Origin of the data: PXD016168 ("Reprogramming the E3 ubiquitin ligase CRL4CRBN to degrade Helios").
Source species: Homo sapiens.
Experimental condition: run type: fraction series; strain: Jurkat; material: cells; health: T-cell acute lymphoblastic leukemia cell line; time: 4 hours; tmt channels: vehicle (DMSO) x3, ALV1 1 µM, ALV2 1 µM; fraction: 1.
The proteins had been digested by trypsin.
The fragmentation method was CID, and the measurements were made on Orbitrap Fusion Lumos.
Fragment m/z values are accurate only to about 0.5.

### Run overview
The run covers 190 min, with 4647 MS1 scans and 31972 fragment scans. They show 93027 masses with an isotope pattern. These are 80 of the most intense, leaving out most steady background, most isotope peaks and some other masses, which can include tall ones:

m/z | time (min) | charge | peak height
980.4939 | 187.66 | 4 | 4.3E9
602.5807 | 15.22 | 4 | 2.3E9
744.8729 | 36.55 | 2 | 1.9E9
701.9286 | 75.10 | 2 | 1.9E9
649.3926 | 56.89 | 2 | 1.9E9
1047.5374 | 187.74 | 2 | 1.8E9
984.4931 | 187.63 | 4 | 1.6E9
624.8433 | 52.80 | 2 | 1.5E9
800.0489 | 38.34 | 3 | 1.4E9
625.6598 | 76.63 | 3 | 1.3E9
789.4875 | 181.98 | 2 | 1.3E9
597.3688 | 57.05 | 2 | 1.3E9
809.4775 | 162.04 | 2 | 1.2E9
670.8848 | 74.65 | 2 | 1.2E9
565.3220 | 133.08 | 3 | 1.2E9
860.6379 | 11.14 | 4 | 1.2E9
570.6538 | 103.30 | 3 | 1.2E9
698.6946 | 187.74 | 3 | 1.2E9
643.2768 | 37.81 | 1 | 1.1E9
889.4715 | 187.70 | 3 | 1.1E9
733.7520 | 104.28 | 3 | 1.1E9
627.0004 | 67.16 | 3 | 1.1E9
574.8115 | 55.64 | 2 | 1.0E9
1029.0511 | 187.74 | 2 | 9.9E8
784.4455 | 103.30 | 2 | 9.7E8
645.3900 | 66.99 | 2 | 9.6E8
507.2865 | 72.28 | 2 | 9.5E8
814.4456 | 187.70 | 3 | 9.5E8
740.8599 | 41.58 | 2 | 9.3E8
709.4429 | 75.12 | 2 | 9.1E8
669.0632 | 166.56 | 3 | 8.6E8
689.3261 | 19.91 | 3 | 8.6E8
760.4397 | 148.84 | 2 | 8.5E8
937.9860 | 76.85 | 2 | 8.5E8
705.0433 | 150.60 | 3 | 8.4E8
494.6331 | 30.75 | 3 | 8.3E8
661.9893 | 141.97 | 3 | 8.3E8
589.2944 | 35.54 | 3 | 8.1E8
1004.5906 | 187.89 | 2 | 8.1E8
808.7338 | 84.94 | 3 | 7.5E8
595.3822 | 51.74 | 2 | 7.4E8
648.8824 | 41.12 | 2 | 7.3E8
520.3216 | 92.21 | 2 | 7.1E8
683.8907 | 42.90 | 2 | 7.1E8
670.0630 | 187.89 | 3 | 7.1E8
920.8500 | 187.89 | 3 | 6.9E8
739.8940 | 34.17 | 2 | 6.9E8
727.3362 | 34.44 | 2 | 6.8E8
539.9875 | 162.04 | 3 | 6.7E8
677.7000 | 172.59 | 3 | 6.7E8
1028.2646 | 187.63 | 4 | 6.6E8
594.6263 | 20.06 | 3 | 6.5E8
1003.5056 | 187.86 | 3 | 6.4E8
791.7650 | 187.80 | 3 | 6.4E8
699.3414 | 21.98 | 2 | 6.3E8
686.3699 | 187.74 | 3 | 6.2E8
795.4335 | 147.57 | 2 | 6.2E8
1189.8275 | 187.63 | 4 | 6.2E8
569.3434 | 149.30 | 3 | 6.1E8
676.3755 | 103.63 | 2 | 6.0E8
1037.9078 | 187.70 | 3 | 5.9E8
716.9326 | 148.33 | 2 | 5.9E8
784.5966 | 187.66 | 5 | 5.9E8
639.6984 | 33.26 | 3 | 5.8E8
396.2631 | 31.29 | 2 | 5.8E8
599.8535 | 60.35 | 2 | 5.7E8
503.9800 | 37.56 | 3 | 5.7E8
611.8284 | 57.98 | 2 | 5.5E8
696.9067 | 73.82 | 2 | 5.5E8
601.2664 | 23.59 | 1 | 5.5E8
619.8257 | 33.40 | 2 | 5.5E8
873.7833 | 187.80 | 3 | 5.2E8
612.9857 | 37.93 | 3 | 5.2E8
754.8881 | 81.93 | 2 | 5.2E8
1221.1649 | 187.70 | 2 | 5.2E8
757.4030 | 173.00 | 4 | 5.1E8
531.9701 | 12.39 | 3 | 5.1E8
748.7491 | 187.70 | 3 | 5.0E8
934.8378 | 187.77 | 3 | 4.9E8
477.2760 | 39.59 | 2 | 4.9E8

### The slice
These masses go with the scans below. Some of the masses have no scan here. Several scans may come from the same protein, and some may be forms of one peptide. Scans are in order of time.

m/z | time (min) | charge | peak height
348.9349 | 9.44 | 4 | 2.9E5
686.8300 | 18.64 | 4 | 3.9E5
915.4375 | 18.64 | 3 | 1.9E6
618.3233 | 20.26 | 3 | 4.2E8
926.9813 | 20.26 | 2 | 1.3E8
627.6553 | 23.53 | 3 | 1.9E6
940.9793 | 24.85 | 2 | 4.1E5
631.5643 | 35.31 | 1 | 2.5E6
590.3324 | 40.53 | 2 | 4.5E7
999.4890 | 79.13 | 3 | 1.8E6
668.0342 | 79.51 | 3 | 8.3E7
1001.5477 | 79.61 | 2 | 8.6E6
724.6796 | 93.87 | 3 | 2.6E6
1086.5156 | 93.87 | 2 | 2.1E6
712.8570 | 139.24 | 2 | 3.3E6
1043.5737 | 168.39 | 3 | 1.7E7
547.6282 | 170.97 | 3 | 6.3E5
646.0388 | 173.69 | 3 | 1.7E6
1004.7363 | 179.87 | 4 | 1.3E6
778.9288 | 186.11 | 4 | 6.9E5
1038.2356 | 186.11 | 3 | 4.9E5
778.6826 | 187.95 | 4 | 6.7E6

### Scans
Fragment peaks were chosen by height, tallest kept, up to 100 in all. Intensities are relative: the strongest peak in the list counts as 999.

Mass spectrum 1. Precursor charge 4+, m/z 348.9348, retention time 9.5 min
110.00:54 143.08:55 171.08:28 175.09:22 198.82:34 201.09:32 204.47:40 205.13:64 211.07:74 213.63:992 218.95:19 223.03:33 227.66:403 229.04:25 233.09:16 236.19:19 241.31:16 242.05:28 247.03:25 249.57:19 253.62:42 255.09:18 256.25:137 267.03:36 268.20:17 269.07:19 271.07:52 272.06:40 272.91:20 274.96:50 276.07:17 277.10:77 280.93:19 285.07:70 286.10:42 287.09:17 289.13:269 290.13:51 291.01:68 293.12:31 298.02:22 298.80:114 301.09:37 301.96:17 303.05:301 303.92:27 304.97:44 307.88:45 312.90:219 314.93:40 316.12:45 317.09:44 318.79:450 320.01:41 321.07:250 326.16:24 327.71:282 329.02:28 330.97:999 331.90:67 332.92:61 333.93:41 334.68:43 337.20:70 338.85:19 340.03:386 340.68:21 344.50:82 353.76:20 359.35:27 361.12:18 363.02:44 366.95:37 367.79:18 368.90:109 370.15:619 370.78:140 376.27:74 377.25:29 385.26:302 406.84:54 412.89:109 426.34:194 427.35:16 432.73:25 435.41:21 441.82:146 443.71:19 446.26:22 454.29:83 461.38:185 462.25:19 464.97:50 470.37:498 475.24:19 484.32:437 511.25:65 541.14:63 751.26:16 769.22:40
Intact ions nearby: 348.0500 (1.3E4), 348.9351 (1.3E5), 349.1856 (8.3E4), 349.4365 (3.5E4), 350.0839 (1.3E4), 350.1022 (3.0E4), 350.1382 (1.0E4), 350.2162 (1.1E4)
Suggested sequence: [+229.1629]-SHGIDLDHNR
Confidence in the match: near certain
From: Structural maintenance of chromosomes protein 4 (SMC4, Q9NTJ3)
Fragment matches:
| m/z | ion |
|---|---|
| 213.63 | y3 2+ |
| 370.15 | b5 2+ |
| 470.37 | y8 2+ |
| 484.32 | b7 2+ |
| 227.66 | b2 2+ |
| 385.26 | y6 2+ |
| 327.71 | y5 2+ |
| 289.13 | y2 or a1 |
| 312.90 | b4 2+ |
| 426.34 | y3 or a2 |
| 461.38 | y8-H2O 2+ |
| 441.82 | y7 2+ |
| 256.25 | b3 2+ |
| 368.90 | b8 3+ |
| 454.29 | b2 |
| 344.50 | prec-H2O 4+ |
| 511.25 | b3 |
| 110.00 | immonium H |
| 175.09 | y1 |

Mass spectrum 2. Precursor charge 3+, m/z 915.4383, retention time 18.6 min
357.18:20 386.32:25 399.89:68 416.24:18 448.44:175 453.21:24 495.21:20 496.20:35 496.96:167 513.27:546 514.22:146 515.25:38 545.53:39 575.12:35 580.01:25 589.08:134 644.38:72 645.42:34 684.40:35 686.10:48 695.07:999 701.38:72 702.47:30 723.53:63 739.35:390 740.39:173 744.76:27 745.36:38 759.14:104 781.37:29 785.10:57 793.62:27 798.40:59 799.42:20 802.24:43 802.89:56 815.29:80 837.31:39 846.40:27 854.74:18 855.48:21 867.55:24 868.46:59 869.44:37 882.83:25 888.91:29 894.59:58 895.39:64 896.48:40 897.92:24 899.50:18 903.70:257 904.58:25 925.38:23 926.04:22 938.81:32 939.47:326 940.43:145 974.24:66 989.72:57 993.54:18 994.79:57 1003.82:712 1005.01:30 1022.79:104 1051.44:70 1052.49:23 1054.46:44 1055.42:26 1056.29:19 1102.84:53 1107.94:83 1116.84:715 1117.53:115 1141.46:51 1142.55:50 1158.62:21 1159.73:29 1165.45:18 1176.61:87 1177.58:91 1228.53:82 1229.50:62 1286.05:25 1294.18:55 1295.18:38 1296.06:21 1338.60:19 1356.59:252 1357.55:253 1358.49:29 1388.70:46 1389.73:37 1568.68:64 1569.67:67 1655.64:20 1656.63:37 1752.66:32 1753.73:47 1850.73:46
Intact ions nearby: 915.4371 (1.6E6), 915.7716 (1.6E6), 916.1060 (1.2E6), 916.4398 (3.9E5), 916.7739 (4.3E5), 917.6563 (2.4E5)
Suggested sequence: [+229.1629]-REEGPPPPSPDGASSDAEPEPPSGR
Confidence in the match: near certain
From: Structural maintenance of chromosomes protein 4 (SMC4, Q9NTJ3)
Fragment matches:
| m/z | ion |
|---|---|
| 695.07 | b11 2+ |
| 1116.84 | b20 2+ |
| 1003.82 | b18 2+ |
| 513.27 | y5 |
| 739.35 | y7 |
| 939.47 | y9 |
| 903.70 | b16 2+ |
| 1357.55 | y14 iso1 |
| 1356.59 | y14 |
| 448.44 | b6 2+ |
| 740.39 | y7 iso1 |
| 496.96 | b7 2+ |
| 514.22 | y5 iso1 |
| 940.43 | y9 iso1 |
| 589.08 | b9 2+ |
| 759.14 | b13 2+ |
| 1022.79 | y21 2+ |
| 1176.61 | b9 |
| 1107.94 | b20-H2O 2+ or b20-NH3 2+ |
| 1228.53 | y12 |
| 701.38 | b4 |
| 644.38 | b3 |
| 1569.67 | y16 iso1 |
| 895.39 | b6 |
| 1568.68 | y16 |
| 723.53 | b12 2+ |
| 1229.50 | y12 iso1 |
| 798.40 | b5 |
| 868.46 | y8 |
| 1141.46 | y11 |
| 1388.70 | b11 |
| 1054.46 | y10 |
| 896.48 | b6 iso1 |
| 869.44 | y8 iso1 |
| 1389.73 | b11 iso1 |
| 496.20 | y5-NH3 |
| 684.40 | b4-NH3 |
| 645.42 | b3 iso1 |
| 702.47 | b4 iso1 |
| 781.37 | b5-NH3 |
| 1055.42 | y10 iso1 |
| 386.32 | b1 |
| 925.38 | y19 2+ |
| 1158.62 | b9-H2O |
| 799.42 | b5 iso1 |
| 1655.64 | y17 |
| 416.24 | y4 |

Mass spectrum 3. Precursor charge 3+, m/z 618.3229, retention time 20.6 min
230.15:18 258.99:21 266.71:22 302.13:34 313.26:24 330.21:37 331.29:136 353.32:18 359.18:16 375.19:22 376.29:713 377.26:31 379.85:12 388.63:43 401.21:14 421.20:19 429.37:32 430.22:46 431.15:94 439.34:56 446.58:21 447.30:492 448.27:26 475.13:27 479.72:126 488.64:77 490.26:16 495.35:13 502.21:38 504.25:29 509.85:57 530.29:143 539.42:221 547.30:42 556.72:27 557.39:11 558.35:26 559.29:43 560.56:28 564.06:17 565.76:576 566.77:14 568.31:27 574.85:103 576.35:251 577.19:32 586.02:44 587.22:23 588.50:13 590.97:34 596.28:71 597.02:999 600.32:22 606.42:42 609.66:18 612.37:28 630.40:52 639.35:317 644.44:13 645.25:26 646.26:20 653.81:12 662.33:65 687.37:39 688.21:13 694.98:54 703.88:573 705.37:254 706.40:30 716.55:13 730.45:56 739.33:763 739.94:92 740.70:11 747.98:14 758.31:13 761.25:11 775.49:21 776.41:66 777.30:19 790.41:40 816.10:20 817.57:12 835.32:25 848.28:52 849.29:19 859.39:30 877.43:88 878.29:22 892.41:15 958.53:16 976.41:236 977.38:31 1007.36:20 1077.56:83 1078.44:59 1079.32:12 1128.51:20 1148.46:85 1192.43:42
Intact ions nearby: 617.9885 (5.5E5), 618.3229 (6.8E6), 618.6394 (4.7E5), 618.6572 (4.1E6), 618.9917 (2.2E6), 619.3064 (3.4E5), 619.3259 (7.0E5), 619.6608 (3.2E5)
Suggested sequence: [+229.1629]-EEASGSSVTAEEAK[+229.1629]
Confidence in the match: near certain
From: X-ray repair cross-complementing protein 5 (XRCC5, P13010)
Fragment matches:
| m/z | ion |
|---|---|
| 739.33 | b13 2+ |
| 376.29 | y1 |
| 565.76 | b10-H2O 2+ |
| 703.88 | b12 2+ |
| 447.30 | y2 |
| 639.35 | b11 2+ |
| 705.37 | y4 |
| 576.35 | y3 |
| 976.41 | b8 or y7 |
| 539.42 | b9 2+ |
| 530.29 | b9-H2O 2+ |
| 331.29 | a1 |
| 479.72 | b8-H2O 2+ or y7-H2O 2+ |
| 574.85 | b10 2+ |
| 877.43 | y6 or b7 |
| 1148.46 | b10 |
| 1077.56 | b9 |
| 776.41 | y5 |
| 1078.44 | b9 iso1 |
| 790.41 | b6 |
| 687.37 | y4-H2O |
| 577.19 | y3 iso1 |
| 377.26 | y1 iso1 |
| 706.40 | y4 iso1 |
| 558.35 | y3-H2O |
| 448.27 | y2 iso1 |
| 777.30 | y5 iso1 |
| 688.21 | y4-H2O iso1 |

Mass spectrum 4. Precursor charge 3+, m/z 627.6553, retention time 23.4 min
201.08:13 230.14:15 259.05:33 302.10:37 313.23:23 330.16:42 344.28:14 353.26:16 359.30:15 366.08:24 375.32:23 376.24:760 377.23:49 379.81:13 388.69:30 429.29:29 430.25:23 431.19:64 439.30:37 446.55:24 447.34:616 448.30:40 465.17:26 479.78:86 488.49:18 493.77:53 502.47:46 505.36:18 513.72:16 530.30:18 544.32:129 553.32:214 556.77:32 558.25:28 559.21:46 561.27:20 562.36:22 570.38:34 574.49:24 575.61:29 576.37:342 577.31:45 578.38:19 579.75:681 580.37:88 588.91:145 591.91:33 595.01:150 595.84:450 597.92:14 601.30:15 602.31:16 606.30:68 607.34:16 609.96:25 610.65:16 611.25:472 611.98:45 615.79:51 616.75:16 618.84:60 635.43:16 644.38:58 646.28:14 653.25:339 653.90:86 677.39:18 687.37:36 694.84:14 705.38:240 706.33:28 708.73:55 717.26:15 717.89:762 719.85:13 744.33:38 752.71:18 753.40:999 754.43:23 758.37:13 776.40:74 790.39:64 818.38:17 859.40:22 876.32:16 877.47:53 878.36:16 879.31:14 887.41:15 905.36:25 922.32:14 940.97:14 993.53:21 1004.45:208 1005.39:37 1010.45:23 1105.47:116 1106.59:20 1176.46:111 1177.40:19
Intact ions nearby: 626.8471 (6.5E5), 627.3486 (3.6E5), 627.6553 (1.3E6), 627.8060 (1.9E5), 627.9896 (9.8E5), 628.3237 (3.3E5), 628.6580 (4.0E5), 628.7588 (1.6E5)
Suggested sequence: [+229.1629]-EEASGSS[+27.9949]VTAEEAK[+229.1629]
Confidence in the match: toss-up
Competing matches: [+229.1629]-EEASGS[+27.9949]SVTAEEAK[+229.1629] (long shot); [+229.1629]-EEAS[+27.9949]GSSVTAEEAK[+229.1629] (long shot)
Same sequence; the site is what is uncertain.
From: X-ray repair cross-complementing protein 5 (XRCC5, P13010)
Fragment matches for the leading candidate:
| m/z | ion |
|---|---|
| 753.40 | b13 2+ |
| 717.89 | b12 2+ |
| 376.24 | y1 |
| 579.75 | b10-H2O 2+ |
| 447.34 | y2 |
| 576.37 | y3 |
| 653.25 | b11 2+ |
| 705.38 | y4 |
| 553.32 | b9 2+ |
| 1004.45 | b8 |
| 588.91 | b10 2+ |
| 544.32 | b9-H2O 2+ |
| 1105.47 | b9 |
| 1176.46 | b10 |
| 479.78 | y7-H2O 2+ |
| 776.40 | y5 |
| 790.39 | b6 |
| 877.47 | y6 |
| 377.23 | y1 iso1 |
| 577.31 | y3 iso1 |
| 448.30 | y2 iso1 |
| 744.33 | b13-H2O 2+ |
| 1005.39 | b8 iso1 |
| 439.30 | y6 2+ |
| 687.37 | y4-H2O |
| 388.69 | y5 2+ |
| 429.29 | y2-H2O |
| 706.33 | y4 iso1 |
| 905.36 | b7 |
| 1106.59 | b9 iso1 |
| 1177.40 | b10 iso1 |
| 878.36 | y6 iso1 |

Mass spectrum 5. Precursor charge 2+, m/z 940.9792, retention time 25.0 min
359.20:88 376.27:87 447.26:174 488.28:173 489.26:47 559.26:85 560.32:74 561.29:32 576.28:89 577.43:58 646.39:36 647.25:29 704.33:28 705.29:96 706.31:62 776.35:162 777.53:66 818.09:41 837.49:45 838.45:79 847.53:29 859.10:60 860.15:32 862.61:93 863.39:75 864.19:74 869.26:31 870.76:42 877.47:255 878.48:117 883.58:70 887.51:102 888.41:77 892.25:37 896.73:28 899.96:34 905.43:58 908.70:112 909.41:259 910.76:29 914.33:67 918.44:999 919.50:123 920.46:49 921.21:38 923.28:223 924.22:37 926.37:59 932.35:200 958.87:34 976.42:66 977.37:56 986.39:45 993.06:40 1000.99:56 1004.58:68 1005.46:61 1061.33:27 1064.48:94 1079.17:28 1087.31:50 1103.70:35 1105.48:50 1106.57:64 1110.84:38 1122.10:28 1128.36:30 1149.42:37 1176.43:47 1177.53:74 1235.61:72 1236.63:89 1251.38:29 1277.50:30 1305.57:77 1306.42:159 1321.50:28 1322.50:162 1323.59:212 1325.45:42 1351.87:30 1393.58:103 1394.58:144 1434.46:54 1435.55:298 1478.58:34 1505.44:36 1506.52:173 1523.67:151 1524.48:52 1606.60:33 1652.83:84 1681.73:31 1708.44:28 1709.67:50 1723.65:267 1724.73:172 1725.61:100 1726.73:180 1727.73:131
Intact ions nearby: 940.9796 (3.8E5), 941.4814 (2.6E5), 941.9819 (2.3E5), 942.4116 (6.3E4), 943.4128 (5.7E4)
Suggested sequence: unidentified

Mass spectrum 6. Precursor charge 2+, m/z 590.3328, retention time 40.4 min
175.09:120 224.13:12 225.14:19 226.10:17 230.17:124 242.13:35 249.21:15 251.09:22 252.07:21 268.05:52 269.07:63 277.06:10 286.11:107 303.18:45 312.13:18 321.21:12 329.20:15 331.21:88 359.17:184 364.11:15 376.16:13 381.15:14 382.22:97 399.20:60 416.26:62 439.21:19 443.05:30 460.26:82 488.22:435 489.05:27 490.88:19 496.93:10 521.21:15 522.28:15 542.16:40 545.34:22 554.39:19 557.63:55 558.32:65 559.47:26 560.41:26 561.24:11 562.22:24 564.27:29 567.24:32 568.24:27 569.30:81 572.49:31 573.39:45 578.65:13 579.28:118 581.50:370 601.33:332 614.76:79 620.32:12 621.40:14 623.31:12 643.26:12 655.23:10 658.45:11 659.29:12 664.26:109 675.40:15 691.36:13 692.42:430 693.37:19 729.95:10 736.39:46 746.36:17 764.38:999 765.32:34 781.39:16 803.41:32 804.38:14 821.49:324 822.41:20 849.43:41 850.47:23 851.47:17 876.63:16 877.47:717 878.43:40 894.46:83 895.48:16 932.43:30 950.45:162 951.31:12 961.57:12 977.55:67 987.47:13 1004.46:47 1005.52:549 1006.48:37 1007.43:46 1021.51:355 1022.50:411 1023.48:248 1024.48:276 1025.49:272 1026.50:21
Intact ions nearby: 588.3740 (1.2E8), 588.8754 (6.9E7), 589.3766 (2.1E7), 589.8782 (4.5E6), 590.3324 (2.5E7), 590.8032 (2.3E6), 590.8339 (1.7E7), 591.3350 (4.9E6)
Suggested sequence: [+229.1629]-EELYLQR
Confidence in the match: near certain
From: Structural maintenance of chromosomes protein 4 (SMC4, Q9NTJ3)
Fragment matches:
| m/z | ion |
|---|---|
| 764.38 | b4 |
| 877.47 | b5 |
| 1005.52 | b6 |
| 488.22 | b2 |
| 692.42 | y5 |
| 581.50 | prec-H2O 2+ |
| 601.33 | b3 |
| 821.49 | y6 |
| 359.17 | b1 |
| 175.09 | y1 |
| 579.28 | y4 |
| 286.11 | y2-NH3 |
| 331.21 | a1 |
| 460.26 | a2 |
| 977.55 | a6 |
| 416.26 | y3 |
| 399.20 | y3-NH3 |
| 736.39 | a4 |
| 303.18 | y2 |
| 573.39 | a3 |
| 849.43 | a5 |
| 878.43 | b5 iso1 |
| 1006.48 | b6 iso1 |
| 765.32 | b4 iso1 |
| 803.41 | y6-H2O |
| 489.05 | b2 iso1 |
| 562.22 | y4-NH3 |
| 822.41 | y6 iso1 |
| 693.37 | y5 iso1 |

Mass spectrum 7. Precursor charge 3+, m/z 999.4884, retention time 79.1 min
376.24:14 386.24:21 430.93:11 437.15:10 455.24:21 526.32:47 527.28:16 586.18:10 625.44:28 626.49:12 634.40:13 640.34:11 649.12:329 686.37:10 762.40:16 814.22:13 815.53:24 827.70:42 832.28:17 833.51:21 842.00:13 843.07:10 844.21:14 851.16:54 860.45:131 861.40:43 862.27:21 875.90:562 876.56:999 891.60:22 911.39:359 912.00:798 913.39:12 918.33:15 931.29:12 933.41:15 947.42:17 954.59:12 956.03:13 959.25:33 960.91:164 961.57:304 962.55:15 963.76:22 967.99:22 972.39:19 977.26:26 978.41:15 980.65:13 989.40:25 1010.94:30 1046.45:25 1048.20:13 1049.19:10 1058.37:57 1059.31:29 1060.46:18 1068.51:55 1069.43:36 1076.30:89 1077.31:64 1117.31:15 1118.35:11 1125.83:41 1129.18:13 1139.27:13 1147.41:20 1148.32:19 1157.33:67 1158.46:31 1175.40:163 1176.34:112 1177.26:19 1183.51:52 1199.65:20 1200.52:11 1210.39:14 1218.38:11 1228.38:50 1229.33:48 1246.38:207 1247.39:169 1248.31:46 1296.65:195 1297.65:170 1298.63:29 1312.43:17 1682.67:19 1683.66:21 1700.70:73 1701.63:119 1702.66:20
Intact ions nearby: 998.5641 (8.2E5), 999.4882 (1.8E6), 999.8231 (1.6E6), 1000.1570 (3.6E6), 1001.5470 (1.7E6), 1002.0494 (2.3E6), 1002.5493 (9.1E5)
Suggested sequence: EDEEEDDDVVAPK[+229.1629]PPIEPEEEK[+229.1629]
Confidence in the match: near certain
From: Cytoplasmic dynein 1 intermediate chain 2 (DYNC1I2, Q13409)
Fragment matches:
| m/z | ion |
|---|---|
| 912.00 | y12 2+ |
| 875.90 | y11 2+ |
| 649.12 | y9 2+ |
| 1246.38 | b11 |
| 1296.65 | y9 |
| 1297.65 | y9 iso1 |
| 1247.39 | b11 iso1 |
| 960.91 | y13 2+ |
| 1175.40 | b10 |
| 860.45 | y5 |
| 1176.34 | b10 iso1 |
| 1076.30 | b9 |
| 1700.70 | b13 |
| 1157.33 | b10-H2O |
| 1077.31 | b9 iso1 |
| 1058.37 | b9-H2O |
| 1228.38 | b11-H2O |
| 1229.33 | b11-H2O iso1 |
| 861.40 | y5 iso1 |
| 1125.83 | y16 2+ |
| 959.25 | b8-H2O |
| 1158.46 | b10-H2O iso1 |
| 1059.31 | b9-H2O iso1 |
| 977.26 | b8 |
| 989.40 | y6 |
| 862.27 | b7 |
| 1147.41 | a10 |
| 1199.65 | y8 |
| 978.41 | b8 iso1 |
| 1200.52 | y8 iso1 |

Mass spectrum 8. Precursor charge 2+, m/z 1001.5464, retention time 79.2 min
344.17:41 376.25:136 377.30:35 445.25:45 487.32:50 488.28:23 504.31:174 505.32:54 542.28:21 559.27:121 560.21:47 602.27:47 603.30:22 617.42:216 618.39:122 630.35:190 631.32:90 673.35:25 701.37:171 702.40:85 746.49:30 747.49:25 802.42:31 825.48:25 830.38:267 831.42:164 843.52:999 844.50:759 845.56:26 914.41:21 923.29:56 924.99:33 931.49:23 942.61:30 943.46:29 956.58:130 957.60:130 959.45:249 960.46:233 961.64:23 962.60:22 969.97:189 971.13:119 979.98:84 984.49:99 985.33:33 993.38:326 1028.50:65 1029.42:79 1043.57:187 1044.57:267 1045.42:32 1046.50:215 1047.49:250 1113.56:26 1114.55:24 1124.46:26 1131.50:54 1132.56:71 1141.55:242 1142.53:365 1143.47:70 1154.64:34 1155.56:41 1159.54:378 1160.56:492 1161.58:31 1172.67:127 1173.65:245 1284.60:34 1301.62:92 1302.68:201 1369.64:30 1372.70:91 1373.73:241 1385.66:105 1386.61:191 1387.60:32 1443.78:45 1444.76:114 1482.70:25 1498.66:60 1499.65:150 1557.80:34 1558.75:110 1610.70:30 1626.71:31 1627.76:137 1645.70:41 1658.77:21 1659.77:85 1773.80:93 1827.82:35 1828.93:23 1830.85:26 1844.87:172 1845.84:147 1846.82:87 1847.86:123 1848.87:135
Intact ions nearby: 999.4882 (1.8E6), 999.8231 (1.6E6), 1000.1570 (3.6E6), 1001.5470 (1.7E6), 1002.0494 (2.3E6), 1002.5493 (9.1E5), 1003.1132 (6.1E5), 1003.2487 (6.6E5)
Suggested sequence: [+229.1629]-NTNAAEESLPEIQK[+229.1629]
Confidence in the match: near certain
From: Structural maintenance of chromosomes protein 4 (SMC4, Q9NTJ3)
Fragment matches:
| m/z | ion |
|---|---|
| 843.52 | y5 |
| 1159.54 | b9 |
| 1142.53 | b9-NH3 |
| 993.38 | prec-NH3 2+ |
| 830.38 | b6 |
| 959.45 | b7 |
| 1141.55 | b9-H2O |
| 617.42 | y3 |
| 1046.50 | b8 |
| 630.35 | b4 |
| 1043.57 | y7 |
| 504.31 | y2 |
| 701.37 | b5 |
| 831.42 | b6 iso1 |
| 376.25 | y1 |
| 956.58 | y6 |
| 1172.67 | y8 |
| 559.27 | b3 |
| 1385.66 | b11 |
| 1301.62 | y9 |
| 1372.70 | y10 |
| 631.32 | b4 iso1 |
| 702.40 | b5 iso1 |
| 1029.42 | b8-NH3 |
| 1143.47 | b9-NH3 iso1 |
| 1028.50 | b8-H2O |
| 1498.66 | b12 |
| 505.32 | y2 iso1 |
| 487.32 | y2-NH3 |
| 560.21 | b3 iso1 |
| 602.27 | a4 |
| 445.25 | b2 |
| 1443.78 | y11 |
| 344.17 | b1 |
| 1155.56 | y8-NH3 |
| 377.30 | y1 iso1 |
| 1557.80 | y12 |
| 1154.64 | y8-H2O |
| 1284.60 | y9-NH3 |
| 1626.71 | b13 |
| 802.42 | a6 |
| 746.49 | y4 |
| 825.48 | y5-H2O |
| 673.35 | a5 |
| 931.49 | a7 |
| 542.28 | b3-NH3 |

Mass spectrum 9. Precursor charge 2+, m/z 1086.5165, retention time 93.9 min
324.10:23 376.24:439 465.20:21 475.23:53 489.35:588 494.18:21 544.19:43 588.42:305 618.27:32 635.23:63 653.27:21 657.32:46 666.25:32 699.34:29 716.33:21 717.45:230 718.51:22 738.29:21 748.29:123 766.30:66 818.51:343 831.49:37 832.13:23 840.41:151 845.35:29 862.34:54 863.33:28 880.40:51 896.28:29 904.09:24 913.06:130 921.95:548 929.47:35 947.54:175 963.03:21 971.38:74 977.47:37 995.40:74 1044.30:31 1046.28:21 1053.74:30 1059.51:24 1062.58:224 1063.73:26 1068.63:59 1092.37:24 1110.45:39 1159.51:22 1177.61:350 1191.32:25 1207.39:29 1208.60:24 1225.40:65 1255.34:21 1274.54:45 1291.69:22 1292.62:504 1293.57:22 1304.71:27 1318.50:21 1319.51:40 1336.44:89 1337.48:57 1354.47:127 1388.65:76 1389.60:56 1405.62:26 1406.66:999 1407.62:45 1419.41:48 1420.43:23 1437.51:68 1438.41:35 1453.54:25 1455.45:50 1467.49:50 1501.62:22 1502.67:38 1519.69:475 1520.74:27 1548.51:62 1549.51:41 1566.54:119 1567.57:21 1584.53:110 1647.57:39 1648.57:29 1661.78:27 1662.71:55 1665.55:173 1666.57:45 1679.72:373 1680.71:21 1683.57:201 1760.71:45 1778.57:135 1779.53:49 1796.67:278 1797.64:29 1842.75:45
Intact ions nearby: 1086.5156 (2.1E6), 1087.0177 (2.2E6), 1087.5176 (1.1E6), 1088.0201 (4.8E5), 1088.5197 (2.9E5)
Suggested sequence: ETVYC[+57.0215]LNDDDETEVLK[+229.1629]
Confidence in the match: near certain
From: X-ray repair cross-complementing protein 5 (XRCC5, P13010)
Fragment matches:
| m/z | ion |
|---|---|
| 1406.66 | y10 |
| 489.35 | y2 |
| 921.95 | y13 2+ |
| 1292.62 | y9 |
| 1519.69 | y11 |
| 376.24 | y1 |
| 1679.72 | y12 |
| 1177.61 | y8 |
| 818.51 | y5 |
| 588.42 | y3 |
| 1796.67 | b15 |
| 717.45 | y4 |
| 1062.58 | y7 |
| 1683.57 | b14 |
| 947.54 | y6 |
| 1665.55 | b14-H2O |
| 840.41 | y12 2+ |
| 1778.57 | b15-H2O |
| 913.06 | y13-H2O 2+ |
| 1354.47 | b11 |
| 748.29 | b6-H2O |
| 1566.54 | b13-H2O |
| 1584.53 | b13 |
| 1336.44 | b11-H2O |
| 1388.65 | y10-H2O |
| 995.40 | b8 |
| 1437.51 | b12-H2O |
| 766.30 | b6 |
| 1225.40 | b10 |
| 635.23 | b5-H2O |
| 1662.71 | y12-NH3 |
| 862.34 | b7-H2O |
| 475.23 | b4-H2O |
| 880.40 | b7 |
| 1455.45 | b12 |
| 1779.53 | b15-H2O iso1 |
| 1274.54 | y9-H2O |
| 1407.62 | y10 iso1 |
| 1842.75 | y13 |
| 1110.45 | b9 |
| 1502.67 | y11-NH3 |
| 977.47 | b8-H2O |
| 929.47 | y6-H2O |
| 1797.64 | b15 iso1 |
| 699.34 | y4-H2O |
| 1207.39 | b10-H2O |
| 1661.78 | y12-H2O |
| 1520.74 | y11 iso1 |
| 1063.73 | y7 iso1 |
| 1092.37 | b9-H2O |
| 1293.57 | y9 iso1 |
| 1159.51 | y8-H2O |
| 718.51 | y4 iso1 |
| 738.29 | a6 |
| 653.27 | b5 |
| 1680.71 | y12 iso1 |
| 465.20 | a4 |

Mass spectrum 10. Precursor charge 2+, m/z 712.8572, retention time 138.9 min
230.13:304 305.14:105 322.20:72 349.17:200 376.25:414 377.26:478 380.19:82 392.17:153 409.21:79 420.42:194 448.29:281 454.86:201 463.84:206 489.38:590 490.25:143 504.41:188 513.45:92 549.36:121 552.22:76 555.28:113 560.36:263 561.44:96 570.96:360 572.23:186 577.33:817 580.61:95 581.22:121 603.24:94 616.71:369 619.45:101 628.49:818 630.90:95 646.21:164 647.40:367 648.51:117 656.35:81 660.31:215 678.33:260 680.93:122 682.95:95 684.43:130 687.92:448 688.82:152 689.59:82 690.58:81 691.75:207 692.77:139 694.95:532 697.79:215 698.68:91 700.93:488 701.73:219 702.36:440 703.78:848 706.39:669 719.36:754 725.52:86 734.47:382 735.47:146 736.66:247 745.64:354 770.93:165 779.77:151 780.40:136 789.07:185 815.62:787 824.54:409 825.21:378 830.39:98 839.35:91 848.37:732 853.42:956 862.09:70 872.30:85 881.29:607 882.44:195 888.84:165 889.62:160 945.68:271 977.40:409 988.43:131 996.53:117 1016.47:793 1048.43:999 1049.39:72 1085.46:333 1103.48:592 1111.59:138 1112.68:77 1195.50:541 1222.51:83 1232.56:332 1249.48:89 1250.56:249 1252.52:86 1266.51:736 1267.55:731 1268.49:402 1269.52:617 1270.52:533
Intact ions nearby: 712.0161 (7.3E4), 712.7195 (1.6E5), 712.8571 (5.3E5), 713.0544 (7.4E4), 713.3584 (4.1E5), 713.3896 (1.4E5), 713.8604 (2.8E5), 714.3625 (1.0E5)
Suggested sequence: [+229.1629]-FAEEFYSFR
Confidence in the match: near certain
From: Cell division cycle-associated 7-like protein (CDCA7L, Q96GN5)
Fragment matches:
| m/z | ion |
|---|---|
| 1048.43 | y8 |
| 853.42 | b5 |
| 703.78 | prec-H2O 2+ |
| 577.33 | b3 |
| 1016.47 | b6 |
| 719.36 | y5 |
| 848.37 | y6 |
| 706.39 | b4 |
| 1103.48 | b7 |
| 489.38 | y7 2+ |
| 377.26 | b1 |
| 977.40 | y7 |
| 1085.46 | b7-H2O |
| 1232.56 | b8-H2O |
| 448.29 | b2 |
| 678.33 | a4 |
| 1250.56 | b8 |
| 349.17 | a1 |
| 572.23 | y4 |
| 392.17 | y3-NH3 |
| 549.36 | a3 |
| 555.28 | y4-NH3 |
| 305.14 | y2-NH3 |
| 830.39 | y6-H2O |
| 409.21 | y3 |
| 322.20 | y2 |
| 1049.39 | y8 iso1 |

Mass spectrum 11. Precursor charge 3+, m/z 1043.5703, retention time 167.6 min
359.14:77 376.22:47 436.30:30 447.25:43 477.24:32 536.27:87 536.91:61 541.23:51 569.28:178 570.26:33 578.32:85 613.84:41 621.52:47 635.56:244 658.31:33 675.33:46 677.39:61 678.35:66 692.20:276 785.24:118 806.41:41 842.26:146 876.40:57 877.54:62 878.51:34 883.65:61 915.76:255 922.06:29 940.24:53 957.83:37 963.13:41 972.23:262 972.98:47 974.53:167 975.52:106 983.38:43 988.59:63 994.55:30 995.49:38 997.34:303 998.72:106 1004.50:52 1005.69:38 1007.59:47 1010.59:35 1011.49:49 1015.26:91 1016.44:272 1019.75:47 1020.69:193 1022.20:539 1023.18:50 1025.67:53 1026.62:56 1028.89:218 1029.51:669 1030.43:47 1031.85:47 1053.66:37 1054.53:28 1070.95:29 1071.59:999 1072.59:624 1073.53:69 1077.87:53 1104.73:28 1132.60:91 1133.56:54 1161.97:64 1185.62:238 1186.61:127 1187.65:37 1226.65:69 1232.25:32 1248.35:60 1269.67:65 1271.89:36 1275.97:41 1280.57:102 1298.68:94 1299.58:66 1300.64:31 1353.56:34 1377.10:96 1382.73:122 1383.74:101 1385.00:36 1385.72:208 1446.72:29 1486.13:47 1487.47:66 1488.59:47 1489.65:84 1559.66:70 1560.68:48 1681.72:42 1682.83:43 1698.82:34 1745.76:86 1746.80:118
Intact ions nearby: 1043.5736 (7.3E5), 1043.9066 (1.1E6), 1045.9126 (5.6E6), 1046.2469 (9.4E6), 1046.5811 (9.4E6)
Suggested sequence: [+229.1629]-EPLPPIQQHIWNM[+15.9949]LN[+0.9840]PPAEVTTK[+229.1629]
Confidence in the match: likely
Competing matches: [+229.1629]-EPLPPIQQHIWN[+0.9840]M[+15.9949]LNPPAEVTTK[+229.1629] (long shot)
Same sequence; the site is what is uncertain.
From: X-ray repair cross-complementing protein 5 (XRCC5, P13010)
Fragment matches for the leading candidate:
| m/z | ion |
|---|---|
| 1071.59 | y8 |
| 1029.51 | b15 2+ |
| 1072.59 | y8 iso1 |
| 692.20 | b10 2+ |
| 972.23 | b14 2+ |
| 915.76 | b13 2+ |
| 635.56 | b9 2+ |
| 1385.72 | y22 2+ |
| 1020.69 | b15-H2O 2+ |
| 569.28 | b3 |
| 974.53 | y7 |
| 842.26 | b12 2+ |
| 1186.61 | y9 |
| 1382.73 | b10 |
| 785.24 | b11 2+ |
| 1746.80 | y13 |
| 975.52 | y7 iso1 |
| 1280.57 | y20 2+ |
| 1383.74 | b10 iso1 |
| 1132.60 | b8 |
| 536.27 | y8 2+ |
| 578.32 | y3 |
| 359.14 | b1 |
| 1226.65 | b19 2+ |
| 1269.67 | b9 |
| 877.54 | y6 |
| 677.39 | y4 |
| 876.40 | b6 |
| 1133.56 | b8 iso1 |
| 1004.50 | b7 |
| 541.23 | a3 |
| 376.22 | y1 |
| 806.41 | y5 |
| 1005.69 | b7 iso1 |
| 1187.65 | y9 iso1 |
| 1053.66 | y8-H2O |
| 878.51 | y6 iso1 |
| 570.26 | b3 iso1 |
| 1232.25 | y19 2+ |
| 477.24 | y2 |
| 1446.72 | y11 |

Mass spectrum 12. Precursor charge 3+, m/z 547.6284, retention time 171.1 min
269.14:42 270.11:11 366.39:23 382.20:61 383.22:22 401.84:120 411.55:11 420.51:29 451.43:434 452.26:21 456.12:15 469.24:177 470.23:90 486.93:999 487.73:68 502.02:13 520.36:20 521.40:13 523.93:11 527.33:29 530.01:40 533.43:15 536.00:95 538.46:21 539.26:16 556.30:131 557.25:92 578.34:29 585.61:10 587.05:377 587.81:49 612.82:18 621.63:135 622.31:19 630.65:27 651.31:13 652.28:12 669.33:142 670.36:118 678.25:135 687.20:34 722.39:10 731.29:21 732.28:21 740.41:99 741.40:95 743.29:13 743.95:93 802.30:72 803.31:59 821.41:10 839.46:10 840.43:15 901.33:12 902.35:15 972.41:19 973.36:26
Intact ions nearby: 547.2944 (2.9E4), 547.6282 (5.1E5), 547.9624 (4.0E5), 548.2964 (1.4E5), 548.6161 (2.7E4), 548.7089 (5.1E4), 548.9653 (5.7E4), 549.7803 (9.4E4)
Suggested sequence: [+229.1629]-DDEAAAVALSSLIH
Confidence in the match: near certain
From: X-ray repair cross-complementing protein 5 (XRCC5, P13010)
Fragment matches:
| m/z | ion |
|---|---|
| 486.93 | b8 2+ |
| 451.43 | b7 2+ |
| 587.05 | b10 2+ |
| 469.24 | y4 |
| 669.33 | y6 |
| 556.30 | y5 |
| 401.84 | b6 2+ |
| 740.41 | y7 |
| 802.30 | b6 |
| 382.20 | y3 |
| 269.14 | y2 |
| 420.51 | y8 2+ |
| 383.22 | y3 iso1 |
| 731.29 | b5 |
| 972.41 | b8 |
| 839.46 | y8 |

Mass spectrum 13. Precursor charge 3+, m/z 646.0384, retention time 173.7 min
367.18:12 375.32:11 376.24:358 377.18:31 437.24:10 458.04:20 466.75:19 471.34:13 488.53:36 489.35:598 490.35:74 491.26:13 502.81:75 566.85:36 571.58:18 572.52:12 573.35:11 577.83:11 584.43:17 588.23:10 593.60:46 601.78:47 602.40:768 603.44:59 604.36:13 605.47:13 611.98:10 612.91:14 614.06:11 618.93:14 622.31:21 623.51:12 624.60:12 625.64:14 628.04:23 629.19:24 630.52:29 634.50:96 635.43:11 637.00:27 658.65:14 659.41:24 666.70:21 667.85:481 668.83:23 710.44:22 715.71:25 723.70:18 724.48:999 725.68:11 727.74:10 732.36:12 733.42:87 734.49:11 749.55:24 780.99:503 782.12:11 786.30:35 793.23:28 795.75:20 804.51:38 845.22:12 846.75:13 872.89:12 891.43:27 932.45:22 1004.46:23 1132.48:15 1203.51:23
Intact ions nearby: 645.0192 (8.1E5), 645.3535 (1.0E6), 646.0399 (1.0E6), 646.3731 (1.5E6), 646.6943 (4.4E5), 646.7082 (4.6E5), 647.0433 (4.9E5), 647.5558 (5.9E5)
Suggested sequence: [+229.1629]-EMISSNIQAMIIK[+229.1629]
Confidence in the match: near certain
From: Diphthine--ammonia ligase (DPH6, Q7L8W6)
Fragment matches:
| m/z | ion |
|---|---|
| 602.40 | y3 |
| 489.35 | y2 |
| 780.99 | b12 2+ |
| 667.85 | b10 2+ or y10 2+ |
| 376.24 | y1 |
| 733.42 | y4 |
| 502.81 | b7 2+ |
| 804.51 | y5 |
| 566.85 | b8 2+ |
| 377.18 | y1 iso1 |
| 891.43 | b6 |
| 1203.51 | b9 |
| 1004.46 | b7 |
| 932.45 | y6 |
| 734.49 | y4 iso1 |

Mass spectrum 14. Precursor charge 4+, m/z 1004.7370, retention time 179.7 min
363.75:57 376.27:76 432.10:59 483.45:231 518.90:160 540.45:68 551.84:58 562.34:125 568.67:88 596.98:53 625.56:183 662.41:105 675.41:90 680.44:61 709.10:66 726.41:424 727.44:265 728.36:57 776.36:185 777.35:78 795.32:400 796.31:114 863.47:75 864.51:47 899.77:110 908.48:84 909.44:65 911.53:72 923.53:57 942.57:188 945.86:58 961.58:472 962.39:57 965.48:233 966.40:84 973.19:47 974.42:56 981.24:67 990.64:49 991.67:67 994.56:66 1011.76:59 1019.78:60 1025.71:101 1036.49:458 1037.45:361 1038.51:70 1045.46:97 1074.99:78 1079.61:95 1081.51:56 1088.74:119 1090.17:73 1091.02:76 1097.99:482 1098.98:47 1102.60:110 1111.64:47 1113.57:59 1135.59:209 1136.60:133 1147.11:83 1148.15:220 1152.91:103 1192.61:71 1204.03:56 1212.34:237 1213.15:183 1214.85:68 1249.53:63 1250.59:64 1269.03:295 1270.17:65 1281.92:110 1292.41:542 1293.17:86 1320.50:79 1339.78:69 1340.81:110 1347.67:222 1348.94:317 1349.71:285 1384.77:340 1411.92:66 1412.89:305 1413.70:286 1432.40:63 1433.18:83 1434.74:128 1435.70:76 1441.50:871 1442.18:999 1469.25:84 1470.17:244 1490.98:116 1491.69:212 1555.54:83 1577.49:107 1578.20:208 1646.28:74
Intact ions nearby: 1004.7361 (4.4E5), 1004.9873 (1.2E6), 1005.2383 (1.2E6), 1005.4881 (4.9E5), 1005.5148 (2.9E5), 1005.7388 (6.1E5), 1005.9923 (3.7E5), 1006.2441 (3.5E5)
Suggested sequence: [+229.1629]-AYTDDLGAVGGAC[+57.0215]LEDEASALRLDEDSEHPPMILR
Confidence in the match: near certain
From: WD repeat domain phosphoinositide-interacting protein 2 (WIPI2, Q9Y4P8)
Fragment matches:
| m/z | ion |
|---|---|
| 1441.50 | y26 2+ |
| 961.58 | y26 3+ |
| 1036.49 | b8 |
| 726.41 | y6 |
| 795.32 | b5 |
| 1037.45 | b8 iso1 |
| 1348.94 | y23 2+ |
| 1412.89 | y25 2+ |
| 1269.03 | y22 2+ |
| 1212.34 | y21 2+ |
| 965.48 | b7 |
| 483.45 | b7 2+ |
| 1135.59 | b9 |
| 776.36 | y13 2+ |
| 518.90 | b8 2+ |
| 1136.60 | b9 iso1 |
| 1490.98 | y27 2+ |
| 796.31 | b5 iso1 |
| 899.77 | y23 3+ |
| 1577.49 | b28 2+ |
| 662.41 | y11 2+ or b4-H2O |
| 1025.71 | y18 2+ |
| 1079.61 | y9 |
| 966.40 | b7 iso1 |
| 1469.25 | b26 2+ |
| 908.48 | b6 |
| 1320.50 | b12 |
| 863.47 | y7 |
| 1192.61 | b10 |
| 540.45 | y9 2+ |
| 1249.53 | b11 |
| 680.44 | b4 |
| 363.75 | y6 2+ |
| 864.51 | y7 iso1 |

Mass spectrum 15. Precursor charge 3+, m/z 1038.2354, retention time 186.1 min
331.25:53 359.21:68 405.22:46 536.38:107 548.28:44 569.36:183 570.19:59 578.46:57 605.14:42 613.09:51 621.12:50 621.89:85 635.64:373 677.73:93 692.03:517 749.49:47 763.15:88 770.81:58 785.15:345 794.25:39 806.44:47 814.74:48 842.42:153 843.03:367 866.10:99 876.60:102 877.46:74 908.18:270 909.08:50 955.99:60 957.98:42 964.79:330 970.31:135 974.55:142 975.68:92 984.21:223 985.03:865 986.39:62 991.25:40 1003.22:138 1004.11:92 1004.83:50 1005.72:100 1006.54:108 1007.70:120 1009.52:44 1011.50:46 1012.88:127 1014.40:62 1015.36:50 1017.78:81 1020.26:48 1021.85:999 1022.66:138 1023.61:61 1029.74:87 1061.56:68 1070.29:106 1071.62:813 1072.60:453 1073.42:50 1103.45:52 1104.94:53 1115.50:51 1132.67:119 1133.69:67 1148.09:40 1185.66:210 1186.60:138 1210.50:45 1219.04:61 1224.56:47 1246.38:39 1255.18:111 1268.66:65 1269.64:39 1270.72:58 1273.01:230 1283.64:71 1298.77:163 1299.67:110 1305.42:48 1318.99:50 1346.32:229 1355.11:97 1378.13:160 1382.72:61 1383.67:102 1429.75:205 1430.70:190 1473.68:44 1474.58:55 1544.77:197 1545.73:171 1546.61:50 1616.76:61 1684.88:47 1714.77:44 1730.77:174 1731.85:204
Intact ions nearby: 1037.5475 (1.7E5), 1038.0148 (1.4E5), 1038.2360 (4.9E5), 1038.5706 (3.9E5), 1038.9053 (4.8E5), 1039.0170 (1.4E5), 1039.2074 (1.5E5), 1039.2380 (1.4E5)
Suggested sequence: [+229.1629]-EPLPPIQQHIWN[+0.9840]MLNPPAEVTTK[+229.1629]
Confidence in the match: very likely
From: X-ray repair cross-complementing protein 5 (XRCC5, P13010)
Fragment matches:
| m/z | ion |
|---|---|
| 1021.85 | b15 2+ |
| 1071.62 | y8 |
| 692.03 | b10 2+ |
| 1072.60 | y8 iso1 |
| 635.64 | b9 2+ |
| 785.15 | b11 2+ |
| 964.79 | b14 2+ |
| 908.18 | b13 2+ |
| 1273.01 | y20 2+ |
| 1185.66 | y9 |
| 1429.75 | y11 |
| 1731.85 | y13 iso1 |
| 1544.77 | y12 |
| 1430.70 | y11 iso1 |
| 569.36 | b3 |
| 1730.77 | y13 |
| 1545.73 | y12 iso1 |
| 1298.77 | y10 |
| 1378.13 | y22 2+ |
| 842.42 | b12 2+ |
| 974.55 | y7 |
| 1186.60 | y9 iso1 |
| 1132.67 | b8 |
| 1299.67 | y10 iso1 |
| 536.38 | y8 2+ |
| 1070.29 | b16 2+ |
| 876.60 | b6 |
| 866.10 | y13 2+ |
| 975.68 | y7 iso1 |
| 1133.69 | b8 iso1 |
| 1382.72 | b10 |
| 570.19 | b3 iso1 |
| 578.46 | y3 |
| 331.25 | a1 |
| 806.44 | y5 |
| 991.25 | y15 2+ |

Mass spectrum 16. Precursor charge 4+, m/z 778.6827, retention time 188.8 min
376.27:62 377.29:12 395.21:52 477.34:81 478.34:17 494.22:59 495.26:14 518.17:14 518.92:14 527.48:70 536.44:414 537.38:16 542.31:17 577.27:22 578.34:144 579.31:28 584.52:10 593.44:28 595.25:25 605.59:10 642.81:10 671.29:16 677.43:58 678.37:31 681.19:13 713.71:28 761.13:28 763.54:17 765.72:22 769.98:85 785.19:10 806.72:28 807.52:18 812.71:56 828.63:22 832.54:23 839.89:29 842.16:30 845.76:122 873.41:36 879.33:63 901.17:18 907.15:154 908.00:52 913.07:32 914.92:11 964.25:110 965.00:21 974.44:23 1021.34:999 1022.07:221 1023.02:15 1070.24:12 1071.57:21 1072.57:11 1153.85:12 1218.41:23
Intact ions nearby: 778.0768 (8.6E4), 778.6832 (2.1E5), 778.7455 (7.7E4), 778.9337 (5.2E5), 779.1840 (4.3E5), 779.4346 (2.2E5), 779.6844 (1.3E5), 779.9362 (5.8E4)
Compared with scan 15, the neutral mass is about 0.98 Da lighter. Shared peaks include scan 15's b12 2+, y3, y7, y8 and y8 2+.
Suggested sequence: [+229.1629]-EPLPPIQQHIWNMLNPPAEVTTK[+229.1629]
Confidence in the match: near certain
From: X-ray repair cross-complementing protein 5 (XRCC5, P13010)
Fragment matches:
| m/z | ion |
|---|---|
| 1021.34 | b15 2+ |
| 536.44 | y8 2+ |
| 578.34 | y3 |
| 964.25 | b14 2+ |
| 477.34 | y2 |
| 376.27 | y1 |
| 677.43 | y4 |
| 678.37 | y4 iso1 |
| 842.16 | b12 2+ |
| 579.31 | y3 iso1 |
| 593.44 | y9 2+ |
| 974.44 | y7 |
| 1071.57 | y8 |
| 478.34 | y2 iso1 |
| 377.29 | y1 iso1 |
| 1072.57 | y8 iso1 |

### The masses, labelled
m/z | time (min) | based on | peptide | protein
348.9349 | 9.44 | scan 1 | [+229.1629]-SHGIDLDHNR | SMC4
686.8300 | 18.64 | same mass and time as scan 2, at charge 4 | [+229.1629]-REEGPPPPSPDGASSDAEPEPPSGR | SMC4
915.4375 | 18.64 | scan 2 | [+229.1629]-REEGPPPPSPDGASSDAEPEPPSGR | SMC4
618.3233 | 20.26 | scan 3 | [+229.1629]-EEASGSSVTAEEAK[+229.1629] | XRCC5
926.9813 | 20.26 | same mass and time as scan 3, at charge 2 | [+229.1629]-EEASGSSVTAEEAK[+229.1629] | XRCC5
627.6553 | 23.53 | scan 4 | [+229.1629]-EEASGSS[+27.9949]VTAEEAK[+229.1629] (site uncertain) | XRCC5
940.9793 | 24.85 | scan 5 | unknown | -
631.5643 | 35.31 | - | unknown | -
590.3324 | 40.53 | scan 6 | [+229.1629]-EELYLQR | SMC4
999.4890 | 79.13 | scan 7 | EDEEEDDDVVAPK[+229.1629]PPIEPEEEK[+229.1629] | DYNC1I2
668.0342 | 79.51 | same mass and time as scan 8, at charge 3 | [+229.1629]-NTNAAEESLPEIQK[+229.1629] | SMC4
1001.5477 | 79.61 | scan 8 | [+229.1629]-NTNAAEESLPEIQK[+229.1629] | SMC4
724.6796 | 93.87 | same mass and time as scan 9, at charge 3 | ETVYC[+57.0215]LNDDDETEVLK[+229.1629] | XRCC5
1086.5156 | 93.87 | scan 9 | ETVYC[+57.0215]LNDDDETEVLK[+229.1629] | XRCC5
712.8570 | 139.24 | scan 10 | [+229.1629]-FAEEFYSFR | CDCA7L
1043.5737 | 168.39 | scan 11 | [+229.1629]-EPLPPIQQHIWNM[+15.9949]LN[+0.9840]PPAEVTTK[+229.1629] (site uncertain) | XRCC5
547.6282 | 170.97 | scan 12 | [+229.1629]-DDEAAAVALSSLIH | XRCC5
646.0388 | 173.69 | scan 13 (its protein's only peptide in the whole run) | [+229.1629]-EMISSNIQAMIIK[+229.1629] | DPH6 (rests on one peptide)
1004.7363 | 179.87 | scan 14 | [+229.1629]-AYTDDLGAVGGAC[+57.0215]LEDEASALRLDEDSEHPPMILR | WIPI2
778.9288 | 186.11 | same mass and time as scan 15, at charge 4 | [+229.1629]-EPLPPIQQHIWN[+0.9840]MLNPPAEVTTK[+229.1629] | XRCC5
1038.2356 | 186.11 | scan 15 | [+229.1629]-EPLPPIQQHIWN[+0.9840]MLNPPAEVTTK[+229.1629] | XRCC5
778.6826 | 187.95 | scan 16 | [+229.1629]-EPLPPIQQHIWNMLNPPAEVTTK[+229.1629] | XRCC5

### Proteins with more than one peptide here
- Scans 1, 2, 6 and 8: 4 peptides of Structural maintenance of chromosomes protein 4 (SMC4, Q9NTJ3). These scans cover residues 14-38, 215-224, 975-988 and 1100-1106 of its 1288 residues.
- Scans 3, 4, 9, 11, 12, 15 and 16: 4 peptides of X-ray repair cross-complementing protein 5 (XRCC5, P13010). These scans cover residues 292-307, 369-382, 503-525 and 689-702 of its 732 residues.